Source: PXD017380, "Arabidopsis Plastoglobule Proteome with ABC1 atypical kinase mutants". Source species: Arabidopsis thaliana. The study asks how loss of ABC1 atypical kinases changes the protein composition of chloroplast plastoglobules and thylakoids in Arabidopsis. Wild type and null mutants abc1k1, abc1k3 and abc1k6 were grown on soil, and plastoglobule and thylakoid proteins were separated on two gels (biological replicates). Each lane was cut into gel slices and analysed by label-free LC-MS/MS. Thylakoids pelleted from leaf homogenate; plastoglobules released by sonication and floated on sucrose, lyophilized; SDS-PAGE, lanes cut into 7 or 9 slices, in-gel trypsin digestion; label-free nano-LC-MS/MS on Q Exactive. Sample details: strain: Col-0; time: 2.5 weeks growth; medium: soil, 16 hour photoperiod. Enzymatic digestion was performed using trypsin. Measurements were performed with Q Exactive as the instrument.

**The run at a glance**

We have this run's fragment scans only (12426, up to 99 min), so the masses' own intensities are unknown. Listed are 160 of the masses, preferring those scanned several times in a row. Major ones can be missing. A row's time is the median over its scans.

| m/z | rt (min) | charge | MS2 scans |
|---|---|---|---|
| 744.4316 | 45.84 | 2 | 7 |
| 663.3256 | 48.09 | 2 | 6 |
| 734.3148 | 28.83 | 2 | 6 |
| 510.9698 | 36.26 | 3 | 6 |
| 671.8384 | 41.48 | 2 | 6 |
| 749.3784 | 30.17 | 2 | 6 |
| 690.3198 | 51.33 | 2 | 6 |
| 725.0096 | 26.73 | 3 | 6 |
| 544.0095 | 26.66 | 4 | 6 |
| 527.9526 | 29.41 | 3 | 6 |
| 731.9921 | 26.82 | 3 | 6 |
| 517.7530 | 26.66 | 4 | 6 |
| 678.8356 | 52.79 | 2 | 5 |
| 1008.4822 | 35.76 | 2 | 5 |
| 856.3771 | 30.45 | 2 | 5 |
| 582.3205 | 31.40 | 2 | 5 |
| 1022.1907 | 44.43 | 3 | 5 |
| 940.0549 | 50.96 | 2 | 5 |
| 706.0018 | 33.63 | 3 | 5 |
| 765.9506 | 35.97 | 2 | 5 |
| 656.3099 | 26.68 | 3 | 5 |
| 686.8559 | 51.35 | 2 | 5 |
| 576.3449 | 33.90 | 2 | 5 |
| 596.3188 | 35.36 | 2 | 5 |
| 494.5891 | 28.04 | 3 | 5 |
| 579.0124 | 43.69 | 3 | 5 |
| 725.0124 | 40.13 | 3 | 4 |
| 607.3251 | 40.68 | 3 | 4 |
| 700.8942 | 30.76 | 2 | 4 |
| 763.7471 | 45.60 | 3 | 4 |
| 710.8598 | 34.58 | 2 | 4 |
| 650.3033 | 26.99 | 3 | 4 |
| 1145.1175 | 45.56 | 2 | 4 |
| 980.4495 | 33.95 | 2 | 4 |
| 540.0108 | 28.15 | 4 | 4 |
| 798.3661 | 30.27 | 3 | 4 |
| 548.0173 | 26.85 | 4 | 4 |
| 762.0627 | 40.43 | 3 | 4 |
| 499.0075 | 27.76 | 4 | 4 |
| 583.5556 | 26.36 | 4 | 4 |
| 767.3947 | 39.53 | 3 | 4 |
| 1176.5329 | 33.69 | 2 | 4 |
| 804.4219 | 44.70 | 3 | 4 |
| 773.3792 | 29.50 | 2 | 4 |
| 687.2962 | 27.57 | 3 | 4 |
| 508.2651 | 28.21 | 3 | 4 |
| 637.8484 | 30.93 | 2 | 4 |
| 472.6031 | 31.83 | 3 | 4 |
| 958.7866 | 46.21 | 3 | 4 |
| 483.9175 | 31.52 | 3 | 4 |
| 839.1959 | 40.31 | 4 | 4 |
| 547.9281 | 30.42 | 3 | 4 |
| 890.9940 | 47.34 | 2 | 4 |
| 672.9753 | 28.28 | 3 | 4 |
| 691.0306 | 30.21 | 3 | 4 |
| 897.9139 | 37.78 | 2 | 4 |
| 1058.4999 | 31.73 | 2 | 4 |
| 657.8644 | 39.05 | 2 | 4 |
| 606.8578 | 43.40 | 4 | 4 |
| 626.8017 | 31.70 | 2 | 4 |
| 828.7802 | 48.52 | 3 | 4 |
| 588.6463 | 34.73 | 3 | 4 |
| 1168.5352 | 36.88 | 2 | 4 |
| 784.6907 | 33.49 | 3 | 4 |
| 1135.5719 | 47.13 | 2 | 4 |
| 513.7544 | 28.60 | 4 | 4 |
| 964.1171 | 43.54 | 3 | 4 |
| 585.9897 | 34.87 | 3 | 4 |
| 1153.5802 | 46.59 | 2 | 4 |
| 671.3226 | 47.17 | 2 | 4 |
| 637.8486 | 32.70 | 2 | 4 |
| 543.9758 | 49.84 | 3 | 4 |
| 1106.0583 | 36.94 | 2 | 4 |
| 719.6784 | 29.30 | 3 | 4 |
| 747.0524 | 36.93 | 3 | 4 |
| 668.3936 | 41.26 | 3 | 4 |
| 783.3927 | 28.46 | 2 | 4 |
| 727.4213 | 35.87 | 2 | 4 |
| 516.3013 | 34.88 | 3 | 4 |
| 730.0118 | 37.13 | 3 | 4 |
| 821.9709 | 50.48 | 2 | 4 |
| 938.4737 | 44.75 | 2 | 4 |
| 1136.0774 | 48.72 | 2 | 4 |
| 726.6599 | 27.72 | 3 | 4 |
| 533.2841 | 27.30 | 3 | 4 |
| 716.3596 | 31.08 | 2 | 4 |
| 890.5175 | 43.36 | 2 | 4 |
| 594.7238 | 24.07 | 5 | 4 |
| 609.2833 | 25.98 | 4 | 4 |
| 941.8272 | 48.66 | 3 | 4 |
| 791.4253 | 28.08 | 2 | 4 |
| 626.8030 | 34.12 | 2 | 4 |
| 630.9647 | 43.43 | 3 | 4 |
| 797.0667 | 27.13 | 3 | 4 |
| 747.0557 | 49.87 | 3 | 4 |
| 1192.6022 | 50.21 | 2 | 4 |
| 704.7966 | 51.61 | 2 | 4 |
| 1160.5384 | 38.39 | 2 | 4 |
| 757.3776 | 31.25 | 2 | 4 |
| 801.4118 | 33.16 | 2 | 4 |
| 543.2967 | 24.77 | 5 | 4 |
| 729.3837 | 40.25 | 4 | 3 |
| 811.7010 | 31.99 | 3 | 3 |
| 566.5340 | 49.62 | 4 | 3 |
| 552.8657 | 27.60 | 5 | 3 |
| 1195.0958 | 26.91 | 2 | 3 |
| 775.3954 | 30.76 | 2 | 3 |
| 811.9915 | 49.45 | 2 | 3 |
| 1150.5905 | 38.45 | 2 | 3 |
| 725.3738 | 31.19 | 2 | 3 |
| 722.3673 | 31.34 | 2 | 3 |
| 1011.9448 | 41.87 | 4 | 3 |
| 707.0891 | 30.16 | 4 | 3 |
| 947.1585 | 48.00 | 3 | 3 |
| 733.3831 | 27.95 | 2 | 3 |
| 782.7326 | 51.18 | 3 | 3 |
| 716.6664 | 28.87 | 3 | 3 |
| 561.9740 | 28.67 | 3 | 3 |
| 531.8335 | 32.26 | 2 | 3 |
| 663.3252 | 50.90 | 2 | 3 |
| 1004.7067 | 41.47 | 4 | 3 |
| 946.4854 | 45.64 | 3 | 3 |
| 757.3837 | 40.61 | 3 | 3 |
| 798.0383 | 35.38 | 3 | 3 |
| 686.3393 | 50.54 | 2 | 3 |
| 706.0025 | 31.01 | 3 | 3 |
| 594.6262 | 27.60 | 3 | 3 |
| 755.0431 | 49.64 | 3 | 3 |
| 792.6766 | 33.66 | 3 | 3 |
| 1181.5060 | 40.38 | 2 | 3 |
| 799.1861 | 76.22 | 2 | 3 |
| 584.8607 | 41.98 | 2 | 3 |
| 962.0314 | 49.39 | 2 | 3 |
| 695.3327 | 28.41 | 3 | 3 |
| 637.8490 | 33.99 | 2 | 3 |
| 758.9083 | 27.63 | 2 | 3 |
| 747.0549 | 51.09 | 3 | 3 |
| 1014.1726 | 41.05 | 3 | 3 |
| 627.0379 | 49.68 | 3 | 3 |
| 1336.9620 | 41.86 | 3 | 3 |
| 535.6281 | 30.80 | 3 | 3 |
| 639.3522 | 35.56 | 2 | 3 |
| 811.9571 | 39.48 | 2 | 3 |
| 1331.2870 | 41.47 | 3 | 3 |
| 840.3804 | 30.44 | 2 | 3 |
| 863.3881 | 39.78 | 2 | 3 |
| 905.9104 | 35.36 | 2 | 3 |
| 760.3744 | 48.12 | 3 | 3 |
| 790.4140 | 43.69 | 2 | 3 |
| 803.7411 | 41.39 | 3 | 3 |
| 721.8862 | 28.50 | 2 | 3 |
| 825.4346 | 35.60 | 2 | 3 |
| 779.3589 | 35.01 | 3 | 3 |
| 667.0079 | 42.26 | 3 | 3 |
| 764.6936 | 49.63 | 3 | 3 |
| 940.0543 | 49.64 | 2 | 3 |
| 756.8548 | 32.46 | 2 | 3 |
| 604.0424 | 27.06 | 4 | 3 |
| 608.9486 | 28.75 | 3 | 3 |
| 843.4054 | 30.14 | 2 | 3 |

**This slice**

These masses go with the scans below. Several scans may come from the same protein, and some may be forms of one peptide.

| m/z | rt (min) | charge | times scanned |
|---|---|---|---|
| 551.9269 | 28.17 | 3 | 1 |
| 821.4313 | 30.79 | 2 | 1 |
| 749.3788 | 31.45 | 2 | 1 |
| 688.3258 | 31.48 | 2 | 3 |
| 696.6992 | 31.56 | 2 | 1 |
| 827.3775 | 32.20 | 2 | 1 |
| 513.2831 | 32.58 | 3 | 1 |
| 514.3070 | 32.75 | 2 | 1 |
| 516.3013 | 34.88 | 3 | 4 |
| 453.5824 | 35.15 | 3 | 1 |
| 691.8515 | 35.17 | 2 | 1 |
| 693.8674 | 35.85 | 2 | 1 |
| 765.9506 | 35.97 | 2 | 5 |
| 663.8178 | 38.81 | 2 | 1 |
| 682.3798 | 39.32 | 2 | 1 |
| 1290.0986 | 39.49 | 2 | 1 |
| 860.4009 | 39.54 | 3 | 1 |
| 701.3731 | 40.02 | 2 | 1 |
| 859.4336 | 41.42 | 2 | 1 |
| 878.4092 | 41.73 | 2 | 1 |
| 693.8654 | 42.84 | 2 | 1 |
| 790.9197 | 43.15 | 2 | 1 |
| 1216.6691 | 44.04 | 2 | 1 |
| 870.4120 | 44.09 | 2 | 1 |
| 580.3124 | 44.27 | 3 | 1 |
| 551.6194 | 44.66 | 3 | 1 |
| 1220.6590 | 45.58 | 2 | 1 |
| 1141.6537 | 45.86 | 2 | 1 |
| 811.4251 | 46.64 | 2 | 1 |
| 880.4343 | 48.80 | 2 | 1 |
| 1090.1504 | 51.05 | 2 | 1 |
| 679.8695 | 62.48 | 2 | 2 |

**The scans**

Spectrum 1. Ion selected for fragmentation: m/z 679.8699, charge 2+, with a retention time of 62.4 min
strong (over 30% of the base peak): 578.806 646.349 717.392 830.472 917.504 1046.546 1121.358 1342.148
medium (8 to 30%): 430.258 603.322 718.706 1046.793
Identified fragments: 646.349 [y6]; 717.392 [y7 +A]; 830.472 [y8 +L]; 917.504 [y9 +S]; 1046.546 [y10 +E]; 578.806 [y11-H2O(2+)]
Ranking:
* ALQESLASELAAR (confidence 90%)
From: ATP synthase gamma chain 1, chloroplastic (ATPC1, Q01908)

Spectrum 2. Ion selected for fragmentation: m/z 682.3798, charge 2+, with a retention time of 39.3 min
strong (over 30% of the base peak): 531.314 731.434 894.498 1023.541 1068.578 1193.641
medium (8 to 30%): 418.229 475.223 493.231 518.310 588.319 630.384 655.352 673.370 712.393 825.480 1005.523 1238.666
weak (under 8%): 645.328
Identified fragments: 418.229 [y4]; 531.314 [y5 +I]; 630.384 [y6 +V]; 731.434 [y7 +T]; 894.498 [y8 +Y]; 1023.541 [y9 +E]; 1193.641 [y11 +GL]; 1005.523 [y9-H2O]; 588.319 [y11-H2O(2+)]; 673.370 [prec-H2O(2+)]; 493.231 [int(EYTV)]
Ranking:
* GLGLEYTVIS(+27.99)VGK (confidence 85%)
From: ATP synthase gamma chain 1, chloroplastic (ATPC1, Q01908)

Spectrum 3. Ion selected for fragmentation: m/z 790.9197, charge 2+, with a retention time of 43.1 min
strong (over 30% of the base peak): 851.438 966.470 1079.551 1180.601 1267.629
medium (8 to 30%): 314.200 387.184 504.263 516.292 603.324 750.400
Identified fragments: 516.292 [y6]; 603.324 [y7 +S]; 750.400 [y8 +F]; 851.438 [y9 +T]; 966.470 [y10 +D]; 1079.551 [y11 +L]; 1180.601 [y12 +T]; 1267.629 [y13 +S]
Ranking:
* SILSTLDTFSGGGIGR (confidence 99%)
From: Preprotein translocase subunit SCY1, chloroplastic (SCY1, Q38885)

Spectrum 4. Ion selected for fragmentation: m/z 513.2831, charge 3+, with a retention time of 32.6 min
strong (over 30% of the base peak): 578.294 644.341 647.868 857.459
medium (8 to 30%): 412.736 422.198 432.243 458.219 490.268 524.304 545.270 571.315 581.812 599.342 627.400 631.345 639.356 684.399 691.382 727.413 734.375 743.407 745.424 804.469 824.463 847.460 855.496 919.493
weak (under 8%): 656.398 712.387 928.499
Identified fragments: 578.294 [y5]; 691.382 [y6 +L]; 804.469 [y7 +L]; 919.493 [y8 +D]; 524.304 [y9(2+) +K]; 581.812 [y10(2+) +D]; 631.345 [y11(2+) +V]; 734.375 [b6]; 847.460 [b7 +L]; 855.496 [y8-CH4SO]
Ranking:
* YIVDKDLLGVM(+15.99)QK (confidence 99%)
From: Aspartate carbamoyltransferase, chloroplastic (PYRB, P49077)

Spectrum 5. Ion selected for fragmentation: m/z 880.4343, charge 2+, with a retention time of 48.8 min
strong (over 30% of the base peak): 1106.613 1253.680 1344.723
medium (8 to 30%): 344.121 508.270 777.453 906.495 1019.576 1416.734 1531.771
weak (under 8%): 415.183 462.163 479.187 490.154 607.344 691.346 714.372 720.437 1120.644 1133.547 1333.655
Identified fragments: 607.344 [y5]; 720.437 [y6 +L]; 777.453 [y7 +G]; 906.495 [y8 +E]; 1019.576 [y9 +L]; 1106.613 [y10 +S]; 1253.680 [y11 +F]; 1416.734 [y12 +Y]; 1531.771 [y13 +D]; 344.121 [b3 +NND]; 490.154 [b4-NH3]
Ranking:
* NNDYFSLEGLVDVFK (confidence 99%)
From: SOUL heme-binding family protein (HBP5, F4K452)

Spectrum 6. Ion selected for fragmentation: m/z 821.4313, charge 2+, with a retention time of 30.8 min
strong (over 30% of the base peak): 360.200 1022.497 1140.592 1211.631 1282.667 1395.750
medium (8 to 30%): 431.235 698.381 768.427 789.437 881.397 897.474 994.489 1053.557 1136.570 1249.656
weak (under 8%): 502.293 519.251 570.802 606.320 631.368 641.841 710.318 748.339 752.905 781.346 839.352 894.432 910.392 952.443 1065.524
Identified fragments: 631.368 [y5]; 768.427 [y6 +H]; 897.474 [y7 +E]; 1053.557 [y9 +GV]; 1140.592 [y10 +S]; 570.802 [y10(2+)]; 1211.631 [y11 +A]; 606.320 [y11(2+)]; 1282.667 [y12 +A]; 641.841 [y12(2+)]; 1395.750 [y13 +L]; 698.381 [y13(2+)]; 360.200 [b3 +M(+15.99)VL]; 431.235 [b4 +A]; 789.437 [prec-CH4SO(2+)]
Ranking:
* M(+15.99)VLAASGVEHEELLK (confidence 98%)
From: Probable mitochondrial-processing peptidase subunit alpha-1, mitochondrial (MPPalpha1, Q9ZU25)

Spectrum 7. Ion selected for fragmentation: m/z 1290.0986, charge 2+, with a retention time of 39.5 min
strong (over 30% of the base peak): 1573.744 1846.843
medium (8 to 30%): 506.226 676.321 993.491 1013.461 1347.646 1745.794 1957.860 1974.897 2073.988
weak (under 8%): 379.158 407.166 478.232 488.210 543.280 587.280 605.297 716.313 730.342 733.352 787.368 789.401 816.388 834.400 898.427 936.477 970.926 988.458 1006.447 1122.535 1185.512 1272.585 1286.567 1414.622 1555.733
Identified fragments: 676.321 [y6]; 789.401 [y7 +I]; 936.477 [y8 +F]; 993.491 [y9 +G]; 1122.535 [y10 +E]; 1347.646 [y13 +GPA]; 1573.744 [y15 +PE]; 787.368 [y15(2+)]; 1745.794 [y17 +GD]; 1846.843 [y18 +T]; 1974.897 [y19 +Q]; 2073.988 [y20 +V]; 506.226 [b5]; 605.297 [b6 +V]; 733.352 [b7 +Q]; 834.400 [b8 +T]; 1006.447 [b10 +GD]; 543.280 [y5-H2O]; 730.342 [y14-NH3(2+)]; 1555.733 [y15-H2O]; 1957.860 [y19-NH3]; 488.210 [b5-H2O]; 587.280 [b6-H2O]; 816.388 [b8-H2O]; 478.232 [a5]
Ranking:
* SDGFVVQTGDPEGPAEGFIDPSTEK (confidence 90%)
From: Peptidyl-prolyl cis-trans isomerase CYP38, chloroplastic (CYP38, Q9SSA5)

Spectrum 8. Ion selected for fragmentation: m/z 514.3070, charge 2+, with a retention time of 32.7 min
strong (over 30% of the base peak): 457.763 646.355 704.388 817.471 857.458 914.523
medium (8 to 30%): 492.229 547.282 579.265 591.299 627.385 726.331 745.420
Identified fragments: 492.229 [y4]; 591.299 [y5 +V]; 704.388 [y6 +L]; 817.471 [y7 +I]; 914.523 [y8 +P]; 457.763 [y8(2+)]
Ranking:
* IPILVDTEK (confidence 99%)
From: PfkB-like carbohydrate kinase family protein (At4g28706, F4JM15)

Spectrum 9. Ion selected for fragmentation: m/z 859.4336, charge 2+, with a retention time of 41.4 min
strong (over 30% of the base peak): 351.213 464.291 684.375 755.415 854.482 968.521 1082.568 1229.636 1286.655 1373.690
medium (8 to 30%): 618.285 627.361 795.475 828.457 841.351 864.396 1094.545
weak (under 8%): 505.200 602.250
Identified fragments: 464.291 [y4]; 627.361 [y5 +Y]; 684.375 [y6 +G]; 755.415 [y7 +A]; 854.482 [y8 +V]; 968.521 [y9 +N]; 1082.568 [y10 +N]; 1229.636 [y11 +F]; 1286.655 [y12 +G]; 1373.690 [y13 +S]; 864.396 [b9]; 618.285 [b7-H2O]
Ranking:
* LSGSSGFNNVAGYIFGK (confidence 99%)
From: SOUL heme-binding family protein (HBP5, F4K452)

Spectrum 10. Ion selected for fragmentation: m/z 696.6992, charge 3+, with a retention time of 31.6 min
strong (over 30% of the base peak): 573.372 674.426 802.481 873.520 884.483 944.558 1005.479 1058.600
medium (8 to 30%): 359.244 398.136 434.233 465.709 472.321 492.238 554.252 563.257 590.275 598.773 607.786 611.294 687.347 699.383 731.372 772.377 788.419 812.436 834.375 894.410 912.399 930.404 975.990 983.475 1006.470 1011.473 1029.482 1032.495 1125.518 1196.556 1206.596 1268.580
Identified fragments: none made
Ranking: no peptide assigned

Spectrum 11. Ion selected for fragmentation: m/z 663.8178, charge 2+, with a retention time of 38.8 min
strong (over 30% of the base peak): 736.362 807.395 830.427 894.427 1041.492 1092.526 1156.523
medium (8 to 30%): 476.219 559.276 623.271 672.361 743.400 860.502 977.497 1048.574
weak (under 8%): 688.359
Identified fragments: 623.271 [y5]; 736.362 [y6 +L]; 807.395 [y7 +A]; 894.427 [y8 +S]; 1041.492 [y9 +F]; 1156.523 [y10 +D]; 559.276 [y5-CH4SO]; 672.361 [y6-CH4SO]; 743.400 [y7-CH4SO]; 830.427 [y8-CH4SO]; 977.497 [y9-CH4SO]; 1092.526 [y10-CH4SO]
Ranking:
* GLDFSALM(+15.99)DDVK (confidence 99%)
From: Aspartate aminotransferase, mitochondrial (ASP1, P46643)

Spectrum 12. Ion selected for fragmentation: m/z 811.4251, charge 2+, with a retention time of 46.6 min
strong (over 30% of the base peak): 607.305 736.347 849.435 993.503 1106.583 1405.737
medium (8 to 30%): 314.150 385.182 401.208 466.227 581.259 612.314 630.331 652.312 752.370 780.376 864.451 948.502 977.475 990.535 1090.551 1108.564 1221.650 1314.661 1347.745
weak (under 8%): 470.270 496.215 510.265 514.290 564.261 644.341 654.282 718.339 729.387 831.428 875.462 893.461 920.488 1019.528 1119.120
Identified fragments: 729.387 [y8]; 1108.564 [y11 +LE(+23.96)I]; 1221.650 [y12 +I]; 401.208 [b4]; 514.290 [b5 +I]; 780.376 [b7 +LE(+23.96)]; 893.461 [b8 +I]; 977.475 [y10-H2O]; 1090.551 [y11-H2O]
Ranking:
* ITGEILEIVAGANAQV plus an aluminium ion in place of three protons (+23.958 Da), site not determined (confidence 40%)
From: ATP synthase gamma chain 1, chloroplastic (ATPC1, Q01908), if the peptide is right

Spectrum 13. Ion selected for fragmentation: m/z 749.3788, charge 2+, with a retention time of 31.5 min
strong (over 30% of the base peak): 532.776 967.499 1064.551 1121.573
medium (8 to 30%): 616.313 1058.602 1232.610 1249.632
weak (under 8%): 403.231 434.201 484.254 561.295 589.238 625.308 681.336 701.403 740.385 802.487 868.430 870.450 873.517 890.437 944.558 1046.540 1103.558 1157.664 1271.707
Identified fragments: 870.450 [y7]; 967.499 [y8 +P]; 484.254 [y8(2+)]; 1064.551 [y9 +P]; 532.776 [y9(2+)]; 434.201 [b4]; 1046.540 [y9-H2O]; 740.385 [prec-H2O(2+)]
Ranking:
* (-17.03)-QQPPPPTHEQVTR (confidence 90%)
From: RNase H type-1 domain-containing protein (AXX17_At5g35100, A0A178UH41)

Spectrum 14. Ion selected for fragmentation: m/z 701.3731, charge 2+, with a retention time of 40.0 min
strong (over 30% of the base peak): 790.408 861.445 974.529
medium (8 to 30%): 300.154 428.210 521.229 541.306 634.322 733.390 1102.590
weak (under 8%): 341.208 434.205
Identified fragments: 434.205 [y4]; 521.229 [y5 +S]; 634.322 [y6 +L]; 733.390 [y7 +V]; 790.408 [y8 +G]; 861.445 [y9 +A]; 974.529 [y10 +L]; 1102.590 [y11 +Q]; 300.154 [b3 +DAL]; 428.210 [b4 +Q]; 541.306 [b5 +L]
Ranking:
* DALQLAGVLSSDGR (confidence 99%)
From: Shewanella-like protein phosphatase 1 (SLP1, Q8L774)

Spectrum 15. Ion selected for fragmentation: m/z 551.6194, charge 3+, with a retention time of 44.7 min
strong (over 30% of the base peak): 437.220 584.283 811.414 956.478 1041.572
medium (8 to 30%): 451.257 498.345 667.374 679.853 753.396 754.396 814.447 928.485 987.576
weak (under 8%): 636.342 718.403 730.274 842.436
Identified fragments: 437.220 [y3 +FDR]; 584.283 [y4 +F]; 754.396 [y6 +GI]; 811.414 [y7 +G]; 679.853 [y11(2+)]; 753.396 [y12(2+) +F]; 842.436 [b6]; 956.478 [b8 +GG]; 814.447 [a6]; 928.485 [a8]
Ranking:
* FFRPFFGGIFFDR (confidence 99%)
From: FAD/NAD(P)-binding oxidoreductase family protein (F11F8_15, Q9SF45)

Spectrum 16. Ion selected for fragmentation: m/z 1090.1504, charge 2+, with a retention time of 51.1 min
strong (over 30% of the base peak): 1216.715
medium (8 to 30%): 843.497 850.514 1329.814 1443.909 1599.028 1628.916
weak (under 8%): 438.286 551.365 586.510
Identified fragments: 843.497 [y7]; 1216.715 [y10 +PLY]; 1329.814 [y11 +L]; 1628.916 [y14 +DAL]; 551.365 [b5]; 850.514 [b8 +DAL]
Ranking:
* PVQILDALLPLYLNSQILR (confidence 60%)
From: ATP synthase gamma chain 1, chloroplastic (ATPC1, Q01908), if the peptide is right

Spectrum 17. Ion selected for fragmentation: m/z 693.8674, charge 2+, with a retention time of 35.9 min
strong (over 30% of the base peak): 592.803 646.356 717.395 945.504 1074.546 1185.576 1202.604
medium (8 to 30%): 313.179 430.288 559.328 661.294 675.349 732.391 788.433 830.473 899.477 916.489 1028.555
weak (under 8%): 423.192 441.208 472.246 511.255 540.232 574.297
Relative to scan 1, this peptide measures about 27.99 Da heavier. Recurring here: scan 1's y6, y7 and y8. Moved by the same mass: scan 1's y9 to 945.504, y10 to 1074.546.
Identified fragments: 559.328 [y5]; 646.356 [y6 +S]; 717.395 [y7 +A]; 830.473 [y8 +L]; 945.504 [y9 +S(+27.99)]; 1074.546 [y10 +E]; 1202.604 [y11 +Q]; 1185.576 [y11-NH3]; 592.803 [y11-H2O(2+)]; 540.232 [b5-NH3]
Ranking:
* ALQES(+27.99)LASELAAR (confidence 90%)
From: ATP synthase gamma chain 1, chloroplastic (ATPC1, Q01908)

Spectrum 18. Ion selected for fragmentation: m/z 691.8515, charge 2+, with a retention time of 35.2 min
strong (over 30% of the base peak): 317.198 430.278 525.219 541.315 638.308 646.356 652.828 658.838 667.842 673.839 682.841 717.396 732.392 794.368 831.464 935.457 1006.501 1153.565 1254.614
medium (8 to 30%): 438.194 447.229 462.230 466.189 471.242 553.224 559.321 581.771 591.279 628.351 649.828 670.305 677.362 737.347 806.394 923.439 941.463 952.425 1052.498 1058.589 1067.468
Against scan 17, the neutral mass is about 4.03 Da lighter. Shared peaks include that scan's y5, y6 and y7.
Identified fragments: 317.198 [y3 +AAR]; 430.278 [y4 +L]; 559.321 [y5 +E]; 646.356 [y6 +S]; 717.396 [y7 +A]; 466.189 [b4]; 553.224 [b5 +S]; 737.347 [b7 +LA]; 541.315 [y5-H2O]; 628.351 [y6-H2O]; 1052.498 [y10-H2O]; 591.279 [y11-NH3(2+)]; 438.194 [a4]; 682.841 [prec-H2O(2+)]
Ranking:
* ALQESLASELAAR with an aluminium ion in place of three protons (+23.958 Da); the site is not settled (confidence 90%)
From: ATP synthase gamma chain 1, chloroplastic (ATPC1, Q01908)

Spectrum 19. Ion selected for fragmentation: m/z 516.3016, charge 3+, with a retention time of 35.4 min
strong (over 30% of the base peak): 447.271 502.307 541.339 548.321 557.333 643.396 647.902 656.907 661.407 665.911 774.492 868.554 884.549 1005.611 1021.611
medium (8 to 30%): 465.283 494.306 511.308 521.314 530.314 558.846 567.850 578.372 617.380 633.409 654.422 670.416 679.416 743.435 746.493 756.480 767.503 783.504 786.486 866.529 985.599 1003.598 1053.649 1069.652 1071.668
Identified fragments: 541.339 [y5]; 654.422 [y6 +L]; 767.503 [y7 +L]; 868.554 [y8 +T]; 1021.611 [y9 +H(+15.99)]; 511.308 [y9(2+)]; 567.850 [y10(2+) +I]; 617.380 [y11(2+) +V]; 665.911 [y12(2+) +P]; 1003.598 [y9-H2O]; 502.307 [y9-H2O(2+)]; 558.846 [y10-H2O(2+)]; 656.907 [y12-H2O(2+)]
Ranking:
* SEPVIH(+15.99)TLLPLSPK (confidence 30%)
* SEPVIHTLLP(+15.99)LSPK (confidence 20%)
* SEPVIHTLLPLSP(+15.99)K (confidence 20%)
Same sequence; the site is what is uncertain.
From: ATP synthase gamma chain 1, chloroplastic (ATPC1, Q01908), if the peptide is right

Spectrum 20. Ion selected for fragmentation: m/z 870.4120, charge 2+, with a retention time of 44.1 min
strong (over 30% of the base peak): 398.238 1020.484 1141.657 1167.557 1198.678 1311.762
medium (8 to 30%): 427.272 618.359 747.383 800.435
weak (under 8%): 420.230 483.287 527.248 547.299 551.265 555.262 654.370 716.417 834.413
Identified fragments: 420.230 [y3 +SWK]; 551.265 [y4 +M]; 747.383 [y6 +PV]; 834.413 [y7 +S]; 1020.484 [y9 +GE]; 1167.557 [y10 +F]; 555.262 [b5-H2O]
Ranking:
* ELSGWFGESPVMSWK (confidence 90%)
From: FAD/NAD(P)-binding oxidoreductase family protein (F11F8_15, Q9SF45)

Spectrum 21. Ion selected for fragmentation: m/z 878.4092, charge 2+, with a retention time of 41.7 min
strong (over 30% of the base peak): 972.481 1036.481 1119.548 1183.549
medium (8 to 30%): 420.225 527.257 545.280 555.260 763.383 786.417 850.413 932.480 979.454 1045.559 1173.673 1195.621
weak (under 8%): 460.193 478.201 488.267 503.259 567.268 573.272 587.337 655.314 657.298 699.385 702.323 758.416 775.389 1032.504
Compared with scan 20, the neutral mass is about 15.99 Da heavier. Shared peaks include that scan's y3. Shifted by that mass: that scan's y4 to 567.268, y6 to 763.383, y7 to 850.413, y9 to 1036.481, y10 to 1183.549.
Identified fragments: 420.225 [y3 +SWK]; 567.268 [y4 +M(+15.99)]; 763.383 [y6 +PV]; 850.413 [y7 +S]; 979.454 [y8 +E]; 1036.481 [y9 +G]; 1183.549 [y10 +F]; 573.272 [b5]; 699.385 [y6-CH4SO]; 786.417 [y7-CH4SO]; 972.481 [y9-CH4SO]; 1119.548 [y10-CH4SO]; 555.260 [b5-H2O]; 702.323 [b6-H2O]
Ranking:
* ELSGWFGESPVM(+15.99)SWK (confidence 99%)
From: FAD/NAD(P)-binding oxidoreductase family protein (F11F8_15, Q9SF45)

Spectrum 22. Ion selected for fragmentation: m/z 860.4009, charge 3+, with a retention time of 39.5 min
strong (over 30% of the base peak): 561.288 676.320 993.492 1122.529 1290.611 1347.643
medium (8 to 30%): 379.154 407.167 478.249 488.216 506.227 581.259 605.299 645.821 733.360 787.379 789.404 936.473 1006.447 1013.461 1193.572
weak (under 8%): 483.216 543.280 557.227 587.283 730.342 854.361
Same neutral mass as scan 7, at another charge and at about the same time. Shared peaks include that scan's b10, y6, y7, y8, y9, y10, y13 and y15(2+).
Identified fragments: 561.288 [y5]; 676.320 [y6 +D]; 789.404 [y7 +I]; 936.473 [y8 +F]; 993.492 [y9 +G]; 1122.529 [y10 +E]; 1193.572 [y11 +A]; 1290.611 [y12 +P]; 645.821 [y12(2+)]; 1347.643 [y13 +G]; 787.379 [y15(2+) +PE]; 506.227 [b5]; 605.299 [b6 +V]; 733.360 [b7 +Q]; 1006.447 [b10 +TGD]; 543.280 [y5-H2O]; 730.342 [y14-NH3(2+)]; 488.216 [b5-H2O]; 587.283 [b6-H2O]; 581.259 [int(PEGPAE)]
Ranking:
* SDGFVVQTGDPEGPAEGFIDPSTEK (confidence 99%)
From: Peptidyl-prolyl cis-trans isomerase CYP38, chloroplastic (CYP38, Q9SSA5)

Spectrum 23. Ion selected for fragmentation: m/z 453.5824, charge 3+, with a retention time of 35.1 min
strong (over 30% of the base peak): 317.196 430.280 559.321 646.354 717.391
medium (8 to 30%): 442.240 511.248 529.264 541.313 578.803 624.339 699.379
Compared with scan 18, this peptide measures about 23.96 Da lighter. The peaks in common include that scan's y3, y4, y5, y6 and y7. Moved by the same mass: that scan's b5 to 529.264.
Identified fragments: 317.196 [y3 +AAR]; 430.280 [y4 +L]; 559.321 [y5 +E]; 646.354 [y6 +S]; 717.391 [y7 +A]; 529.264 [b5]; 541.313 [y5-H2O]; 699.379 [y7-H2O]; 578.803 [y11-H2O(2+)]; 511.248 [b5-H2O]; 624.339 [b6-H2O]
Ranking:
* ALQESLASELAAR (confidence 99%)
From: ATP synthase gamma chain 1, chloroplastic (ATPC1, Q01908)

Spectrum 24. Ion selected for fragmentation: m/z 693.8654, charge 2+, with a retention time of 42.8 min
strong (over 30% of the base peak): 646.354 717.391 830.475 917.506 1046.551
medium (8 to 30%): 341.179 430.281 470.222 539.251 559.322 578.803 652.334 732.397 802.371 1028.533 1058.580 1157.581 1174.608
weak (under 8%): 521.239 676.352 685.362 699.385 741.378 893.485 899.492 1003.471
The same precursor as scan 17, but 7 min later. A modification may sit on another residue here, which would move the fragments between the two sites. The peaks in common include scan 17's y5, y6, y7 and y8.
Identified fragments: 430.281 [y4]; 559.322 [y5 +E]; 646.354 [y6 +S]; 717.391 [y7 +A]; 830.475 [y8 +L]; 917.506 [y9 +S]; 1046.551 [y10 +E]; 1174.608 [y11 +Q]; 341.179 [b3 +(+27.99)-ALQ]; 470.222 [b4 +E]; 741.378 [b7 +SLA]; 699.385 [y7-H2O]; 899.492 [y9-H2O]; 1028.533 [y10-H2O]; 1157.581 [y11-NH3]; 578.803 [y11-H2O(2+)]; 539.251 [b5-H2O]; 652.334 [b6-H2O]
Ranking:
* (+27.99)-ALQESLASELAAR (confidence 90%)
From: ATP synthase gamma chain 1, chloroplastic (ATPC1, Q01908)

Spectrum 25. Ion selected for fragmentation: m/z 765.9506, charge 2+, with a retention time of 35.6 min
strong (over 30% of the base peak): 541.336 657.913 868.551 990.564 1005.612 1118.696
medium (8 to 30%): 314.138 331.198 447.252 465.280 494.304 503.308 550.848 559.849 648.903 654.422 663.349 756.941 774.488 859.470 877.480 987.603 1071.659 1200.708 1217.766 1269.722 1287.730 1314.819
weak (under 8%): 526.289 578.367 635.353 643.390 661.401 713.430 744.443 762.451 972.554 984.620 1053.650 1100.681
Identified fragments: 331.198 [y3 +SPK]; 541.336 [y5 +PL]; 654.422 [y6 +L]; 868.551 [y8 +TL]; 1005.612 [y9 +H]; 503.308 [y9(2+)]; 1118.696 [y10 +I]; 559.849 [y10(2+)]; 1217.766 [y11 +V]; 1314.819 [y12 +P]; 657.913 [y12(2+)]; 314.138 [b3 +SEP]; 526.289 [b5 +VI]; 663.349 [b6 +H]; 877.480 [b8 +TL]; 990.564 [b9 +L]; 1200.708 [b11 +PL]; 1287.730 [b12 +S]; 987.603 [y9-H2O]; 494.304 [y9-H2O(2+)]; 1100.681 [y10-H2O]; 550.848 [y10-H2O(2+)]; 648.903 [y12-H2O(2+)]; 713.430 [y13-H2O(2+)]; 859.470 [b8-H2O]; 972.554 [b9-H2O]; 1269.722 [b12-H2O]; 635.353 [a6]; 756.941 [prec-H2O(2+)]; 465.280 [int(IHTL)]; 661.401 [int(PVIHTL)]
Ranking:
* SEPVIHTLLPLSPK (confidence 99%)
From: ATP synthase gamma chain 1, chloroplastic (ATPC1, Q01908)

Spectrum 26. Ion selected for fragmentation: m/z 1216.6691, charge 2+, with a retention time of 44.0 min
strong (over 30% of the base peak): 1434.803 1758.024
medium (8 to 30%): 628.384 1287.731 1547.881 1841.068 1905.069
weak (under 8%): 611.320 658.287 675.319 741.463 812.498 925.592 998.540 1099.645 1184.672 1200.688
Identified fragments: 628.384 [y6]; 741.463 [y7 +L]; 812.498 [y8 +A]; 925.592 [y9 +L]; 1099.645 [y11 +SS]; 1200.688 [y12 +T]; 1287.731 [y13 +S]; 1434.803 [y14 +F]; 1547.881 [y15 +I]; 1758.024 [y17 +PI]; 1905.069 [y18 +M(+15.99)]; 675.319 [b7]; 998.540 [b10 +PII]; 1841.068 [y18-CH4SO]; 611.320 [b7-CH4SO]; 658.287 [b7-NH3]; 1184.672 [prec-CH4SO(2+)]
Ranking:
* VNSAGVM(+15.99)PIIFSTSSLALPATLAR (confidence 90%)
From: Preprotein translocase subunit SCY1, chloroplastic (SCY1, Q38885)

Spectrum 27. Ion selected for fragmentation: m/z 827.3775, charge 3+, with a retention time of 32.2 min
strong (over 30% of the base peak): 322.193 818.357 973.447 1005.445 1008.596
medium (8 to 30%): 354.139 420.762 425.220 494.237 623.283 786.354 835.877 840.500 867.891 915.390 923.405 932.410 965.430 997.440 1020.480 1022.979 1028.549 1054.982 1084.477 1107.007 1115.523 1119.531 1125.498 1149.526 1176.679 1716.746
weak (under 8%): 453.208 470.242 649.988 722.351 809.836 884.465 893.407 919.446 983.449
Identified fragments: 322.193 [y2 +FR]; 494.237 [y4 +GD]; 623.283 [y5 +E]; 722.351 [y6 +V]; 983.449 [y8 +M(+15.99)N]; 1084.477 [y9 +T]; 818.357 [y14(2+)]; 867.891 [y15(2+) +V]; 1005.445 [y17(2+) +FQ]; 1054.982 [y18(2+) +V]; 470.242 [b6]; 965.430 [y8-H2O]; 1020.480 [y9-CH4SO]; 1149.526 [y10-CH4SO]; 786.354 [y14-CH4SO(2+)]; 809.836 [y14-NH3(2+)]; 1716.746 [y15-H2O]; 923.405 [y16-NH3(2+)]; 973.447 [y17-CH4SO(2+)]; 1022.979 [y18-CH4SO(2+)]; 354.139 [b5-NH3]; 453.208 [b6-NH3]
Ranking:
* ANGGAVFQVNGNHETM(+15.99)NVEGDFR with an M+1 precursor (confidence 90%)
From: Shewanella-like protein phosphatase 1 (SLP1, Q8L774)

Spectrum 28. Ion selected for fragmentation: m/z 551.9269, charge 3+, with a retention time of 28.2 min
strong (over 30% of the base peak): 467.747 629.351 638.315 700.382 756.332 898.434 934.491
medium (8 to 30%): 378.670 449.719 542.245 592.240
Identified fragments: 638.315 [y5]; 898.434 [y7 +PY]; 449.719 [y7(2+)]; 756.332 [b6]; 378.670 [b6(2+)]
Ranking:
* FQEHVDPYYQEAK (confidence 90%)
From: Uncharacterized protein (C24_LOCUS8676, A0A5S9X107)

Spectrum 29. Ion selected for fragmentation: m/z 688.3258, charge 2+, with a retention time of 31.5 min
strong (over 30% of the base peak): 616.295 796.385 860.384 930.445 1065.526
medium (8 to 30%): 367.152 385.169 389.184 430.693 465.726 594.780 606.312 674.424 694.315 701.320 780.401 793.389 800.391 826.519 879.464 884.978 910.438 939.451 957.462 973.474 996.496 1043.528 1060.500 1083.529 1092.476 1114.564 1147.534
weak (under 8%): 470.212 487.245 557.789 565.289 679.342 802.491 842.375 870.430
Identified fragments: 616.295 [y5]; 860.384 [y7 +PM(+15.99)]; 430.693 [y7(2+)]; 973.474 [y8 +L]; 1060.500 [y9 +S]; 1147.534 [y10 +S]; 796.385 [y7-CH4SO]; 842.375 [y7-H2O]; 996.496 [y9-CH4SO]; 1083.529 [y10-CH4SO]; 385.169 [b4-H2O]
Ranking:
* DLSSLPM(+15.99)PNEEK (confidence 90%)
From: SOUL heme-binding family protein (HBP5, F4K452)

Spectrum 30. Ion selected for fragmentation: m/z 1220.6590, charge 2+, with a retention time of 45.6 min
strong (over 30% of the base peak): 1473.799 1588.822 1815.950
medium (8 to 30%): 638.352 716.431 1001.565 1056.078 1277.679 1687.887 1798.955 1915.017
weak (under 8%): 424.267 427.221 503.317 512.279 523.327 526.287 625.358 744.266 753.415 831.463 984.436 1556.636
Identified fragments: 503.317 [y5]; 716.431 [y8 +GGV]; 831.463 [y9 +D]; 1001.565 [y11 +GL]; 1277.679 [y13 +FE]; 1473.799 [y15 +PV]; 1588.822 [y16 +D]; 1687.887 [y17 +V]; 1815.950 [y18 +Q]; 1915.017 [y19 +V]; 1056.078 [y21(2+) +PV]; 427.221 [b4]; 526.287 [b5 +V]; 625.358 [b6 +V]; 753.415 [b7 +Q]; 523.327 [int(PVVQV)]; 638.352 [int(PVVQVD)]
Ranking:
* SEIPVVQVDPVFEGLDGGVGSLVK (confidence 99%)
From: 5'-adenylylsulfate reductase 1, chloroplastic (APR1, P92979) (or a close relative)

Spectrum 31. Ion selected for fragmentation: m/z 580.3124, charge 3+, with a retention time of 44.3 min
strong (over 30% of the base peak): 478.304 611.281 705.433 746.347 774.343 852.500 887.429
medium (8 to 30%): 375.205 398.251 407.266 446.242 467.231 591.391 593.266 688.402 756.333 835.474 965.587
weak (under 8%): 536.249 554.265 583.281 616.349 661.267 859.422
Identified fragments: 407.266 [y3 +FLK]; 478.304 [y4 +A]; 591.391 [y5 +I]; 705.433 [y6 +N]; 852.500 [y7 +F]; 965.587 [y8 +L]; 467.231 [b4]; 554.265 [b5 +S]; 611.281 [b6 +G]; 774.343 [b7 +Y]; 887.429 [b8 +L]; 688.402 [y6-NH3]; 835.474 [y7-NH3]; 536.249 [b5-H2O]; 593.266 [b6-H2O]; 756.333 [b7-H2O]; 746.347 [a7]; 375.205 [int(LFN)]; 446.242 [int(FNIA)]
Ranking:
* HDTISGYLFNIAFLK (confidence 99%)
From: SOUL heme-binding family protein (HBP5, F4K452)

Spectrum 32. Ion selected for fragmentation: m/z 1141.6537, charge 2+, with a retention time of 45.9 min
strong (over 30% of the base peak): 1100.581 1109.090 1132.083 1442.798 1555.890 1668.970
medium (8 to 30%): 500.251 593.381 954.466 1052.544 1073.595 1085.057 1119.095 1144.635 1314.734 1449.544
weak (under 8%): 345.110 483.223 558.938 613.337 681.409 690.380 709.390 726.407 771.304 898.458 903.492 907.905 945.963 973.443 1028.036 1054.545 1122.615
Identified fragments: 690.380 [y6]; 903.492 [y9 +AAA]; 1073.595 [y11 +GL]; 1144.635 [y12 +A]; 1314.734 [y14 +GL]; 1442.798 [y16 +GA]; 1555.890 [y17 +I]; 1668.970 [y18 +I]; 500.251 [b5]; 613.337 [b6 +I]; 726.407 [b7 +I]; 483.223 [b5-NH3]; 709.390 [b7-NH3]
Ranking:
* NQTGVIIIGAGLAGLAAANQLTSK with an M+1 precursor (confidence 90%)
From: FAD/NAD(P)-binding oxidoreductase family protein (F11F8_15, Q9SF45)

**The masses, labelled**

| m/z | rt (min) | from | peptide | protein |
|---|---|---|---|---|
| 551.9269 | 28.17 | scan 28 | FQEHVDPYYQEAK | Uncharacterized protein (A0A5S9X107) |
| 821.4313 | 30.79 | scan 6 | M(+15.99)VLAASGVEHEELLK | MPPalpha1 |
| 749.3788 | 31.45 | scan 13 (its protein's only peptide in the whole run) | (-17.03)-QQPPPPTHEQVTR | RNase H type-1 domain-containing protein (A0A178UH41) (rests on one peptide) |
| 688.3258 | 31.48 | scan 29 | DLSSLPM(+15.99)PNEEK | HBP5 |
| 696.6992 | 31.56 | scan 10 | unlabelled | - |
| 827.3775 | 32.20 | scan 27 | ANGGAVFQVNGNHETM(+15.99)NVEGDFR with an M+1 precursor | SLP1 |
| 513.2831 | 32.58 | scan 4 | YIVDKDLLGVM(+15.99)QK | PYRB |
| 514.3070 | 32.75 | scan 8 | IPILVDTEK | PfkB-like carbohydrate kinase family protein (F4JM15) |
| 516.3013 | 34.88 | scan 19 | SEPVIH(+15.99)TLLPLSPK (only a guess) | ATPC1, if the peptide is right |
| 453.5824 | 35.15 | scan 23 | ALQESLASELAAR | ATPC1 |
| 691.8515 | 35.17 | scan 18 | ALQESLASELAAR and an aluminium ion in place of three protons (+23.958 Da), position not fixed by the fragments | ATPC1 |
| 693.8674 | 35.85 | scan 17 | ALQES(+27.99)LASELAAR | ATPC1 |
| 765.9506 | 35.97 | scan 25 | SEPVIHTLLPLSPK | ATPC1 |
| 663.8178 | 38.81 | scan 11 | GLDFSALM(+15.99)DDVK | ASP1 |
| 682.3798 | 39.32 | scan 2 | GLGLEYTVIS(+27.99)VGK | ATPC1 |
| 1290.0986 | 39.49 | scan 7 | SDGFVVQTGDPEGPAEGFIDPSTEK | CYP38 |
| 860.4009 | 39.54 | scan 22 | SDGFVVQTGDPEGPAEGFIDPSTEK | CYP38 |
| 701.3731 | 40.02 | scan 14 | DALQLAGVLSSDGR | SLP1 |
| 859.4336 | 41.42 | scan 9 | LSGSSGFNNVAGYIFGK | HBP5 |
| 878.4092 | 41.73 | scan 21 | ELSGWFGESPVM(+15.99)SWK | FAD/NAD(P)-binding oxidoreductase family protein (Q9SF45) |
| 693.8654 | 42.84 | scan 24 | (+27.99)-ALQESLASELAAR | ATPC1 |
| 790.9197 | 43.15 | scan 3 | SILSTLDTFSGGGIGR | SCY1 |
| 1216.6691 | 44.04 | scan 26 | VNSAGVM(+15.99)PIIFSTSSLALPATLAR | SCY1 |
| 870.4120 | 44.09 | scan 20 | ELSGWFGESPVMSWK | FAD/NAD(P)-binding oxidoreductase family protein (Q9SF45) |
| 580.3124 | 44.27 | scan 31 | HDTISGYLFNIAFLK | HBP5 |
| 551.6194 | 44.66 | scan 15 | FFRPFFGGIFFDR | FAD/NAD(P)-binding oxidoreductase family protein (Q9SF45) |
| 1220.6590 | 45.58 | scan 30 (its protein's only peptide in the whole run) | SEIPVVQVDPVFEGLDGGVGSLVK | APR1 (or a close relative) (rests on one peptide) |
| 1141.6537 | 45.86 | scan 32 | NQTGVIIIGAGLAGLAAANQLTSK with an M+1 precursor | FAD/NAD(P)-binding oxidoreductase family protein (Q9SF45) |
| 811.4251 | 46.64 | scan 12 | ITGEILEIVAGANAQV + an aluminium ion in place of three protons (+23.958 Da) (site open) (only a guess) | ATPC1, if the peptide is right |
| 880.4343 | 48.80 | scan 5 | NNDYFSLEGLVDVFK | HBP5 |
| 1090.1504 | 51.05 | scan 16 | PVQILDALLPLYLNSQILR (uncertain) | ATPC1, if the peptide is right |
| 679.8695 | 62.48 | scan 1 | ALQESLASELAAR | ATPC1 |

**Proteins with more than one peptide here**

- Scans 1, 2, 17, 18, 23, 24 and 25: 3 peptides of ATP synthase gamma chain 1, chloroplastic (ATPC1, Q01908). These scans cover residues 159-171, 232-245 and 316-328 of its 373 residues. Scans 12, 16 and 19 may belong here too.
- Scans 3 and 26: 2 peptides of Preprotein translocase subunit SCY1, chloroplastic (SCY1, Q38885). These scans cover residues 176-191 and 380-403 of its 551 residues.
- Scans 5, 9, 29 and 31: 4 peptides of SOUL heme-binding family protein (HBP5, F4K452). These scans cover residues 99-113, 181-195, 237-253 and 290-301 of its 395 residues.
- Scans 14 and 27: 2 peptides of Shewanella-like protein phosphatase 1 (SLP1, Q8L774). These scans cover residues 74-87 and 126-148 of its 389 residues.
- Scans 15, 20, 21 and 32: 3 peptides of FAD/NAD(P)-binding oxidoreductase family protein (F11F8_15, Q9SF45). These scans cover residues 45-68, 206-218 and 399-413 of its 477 residues.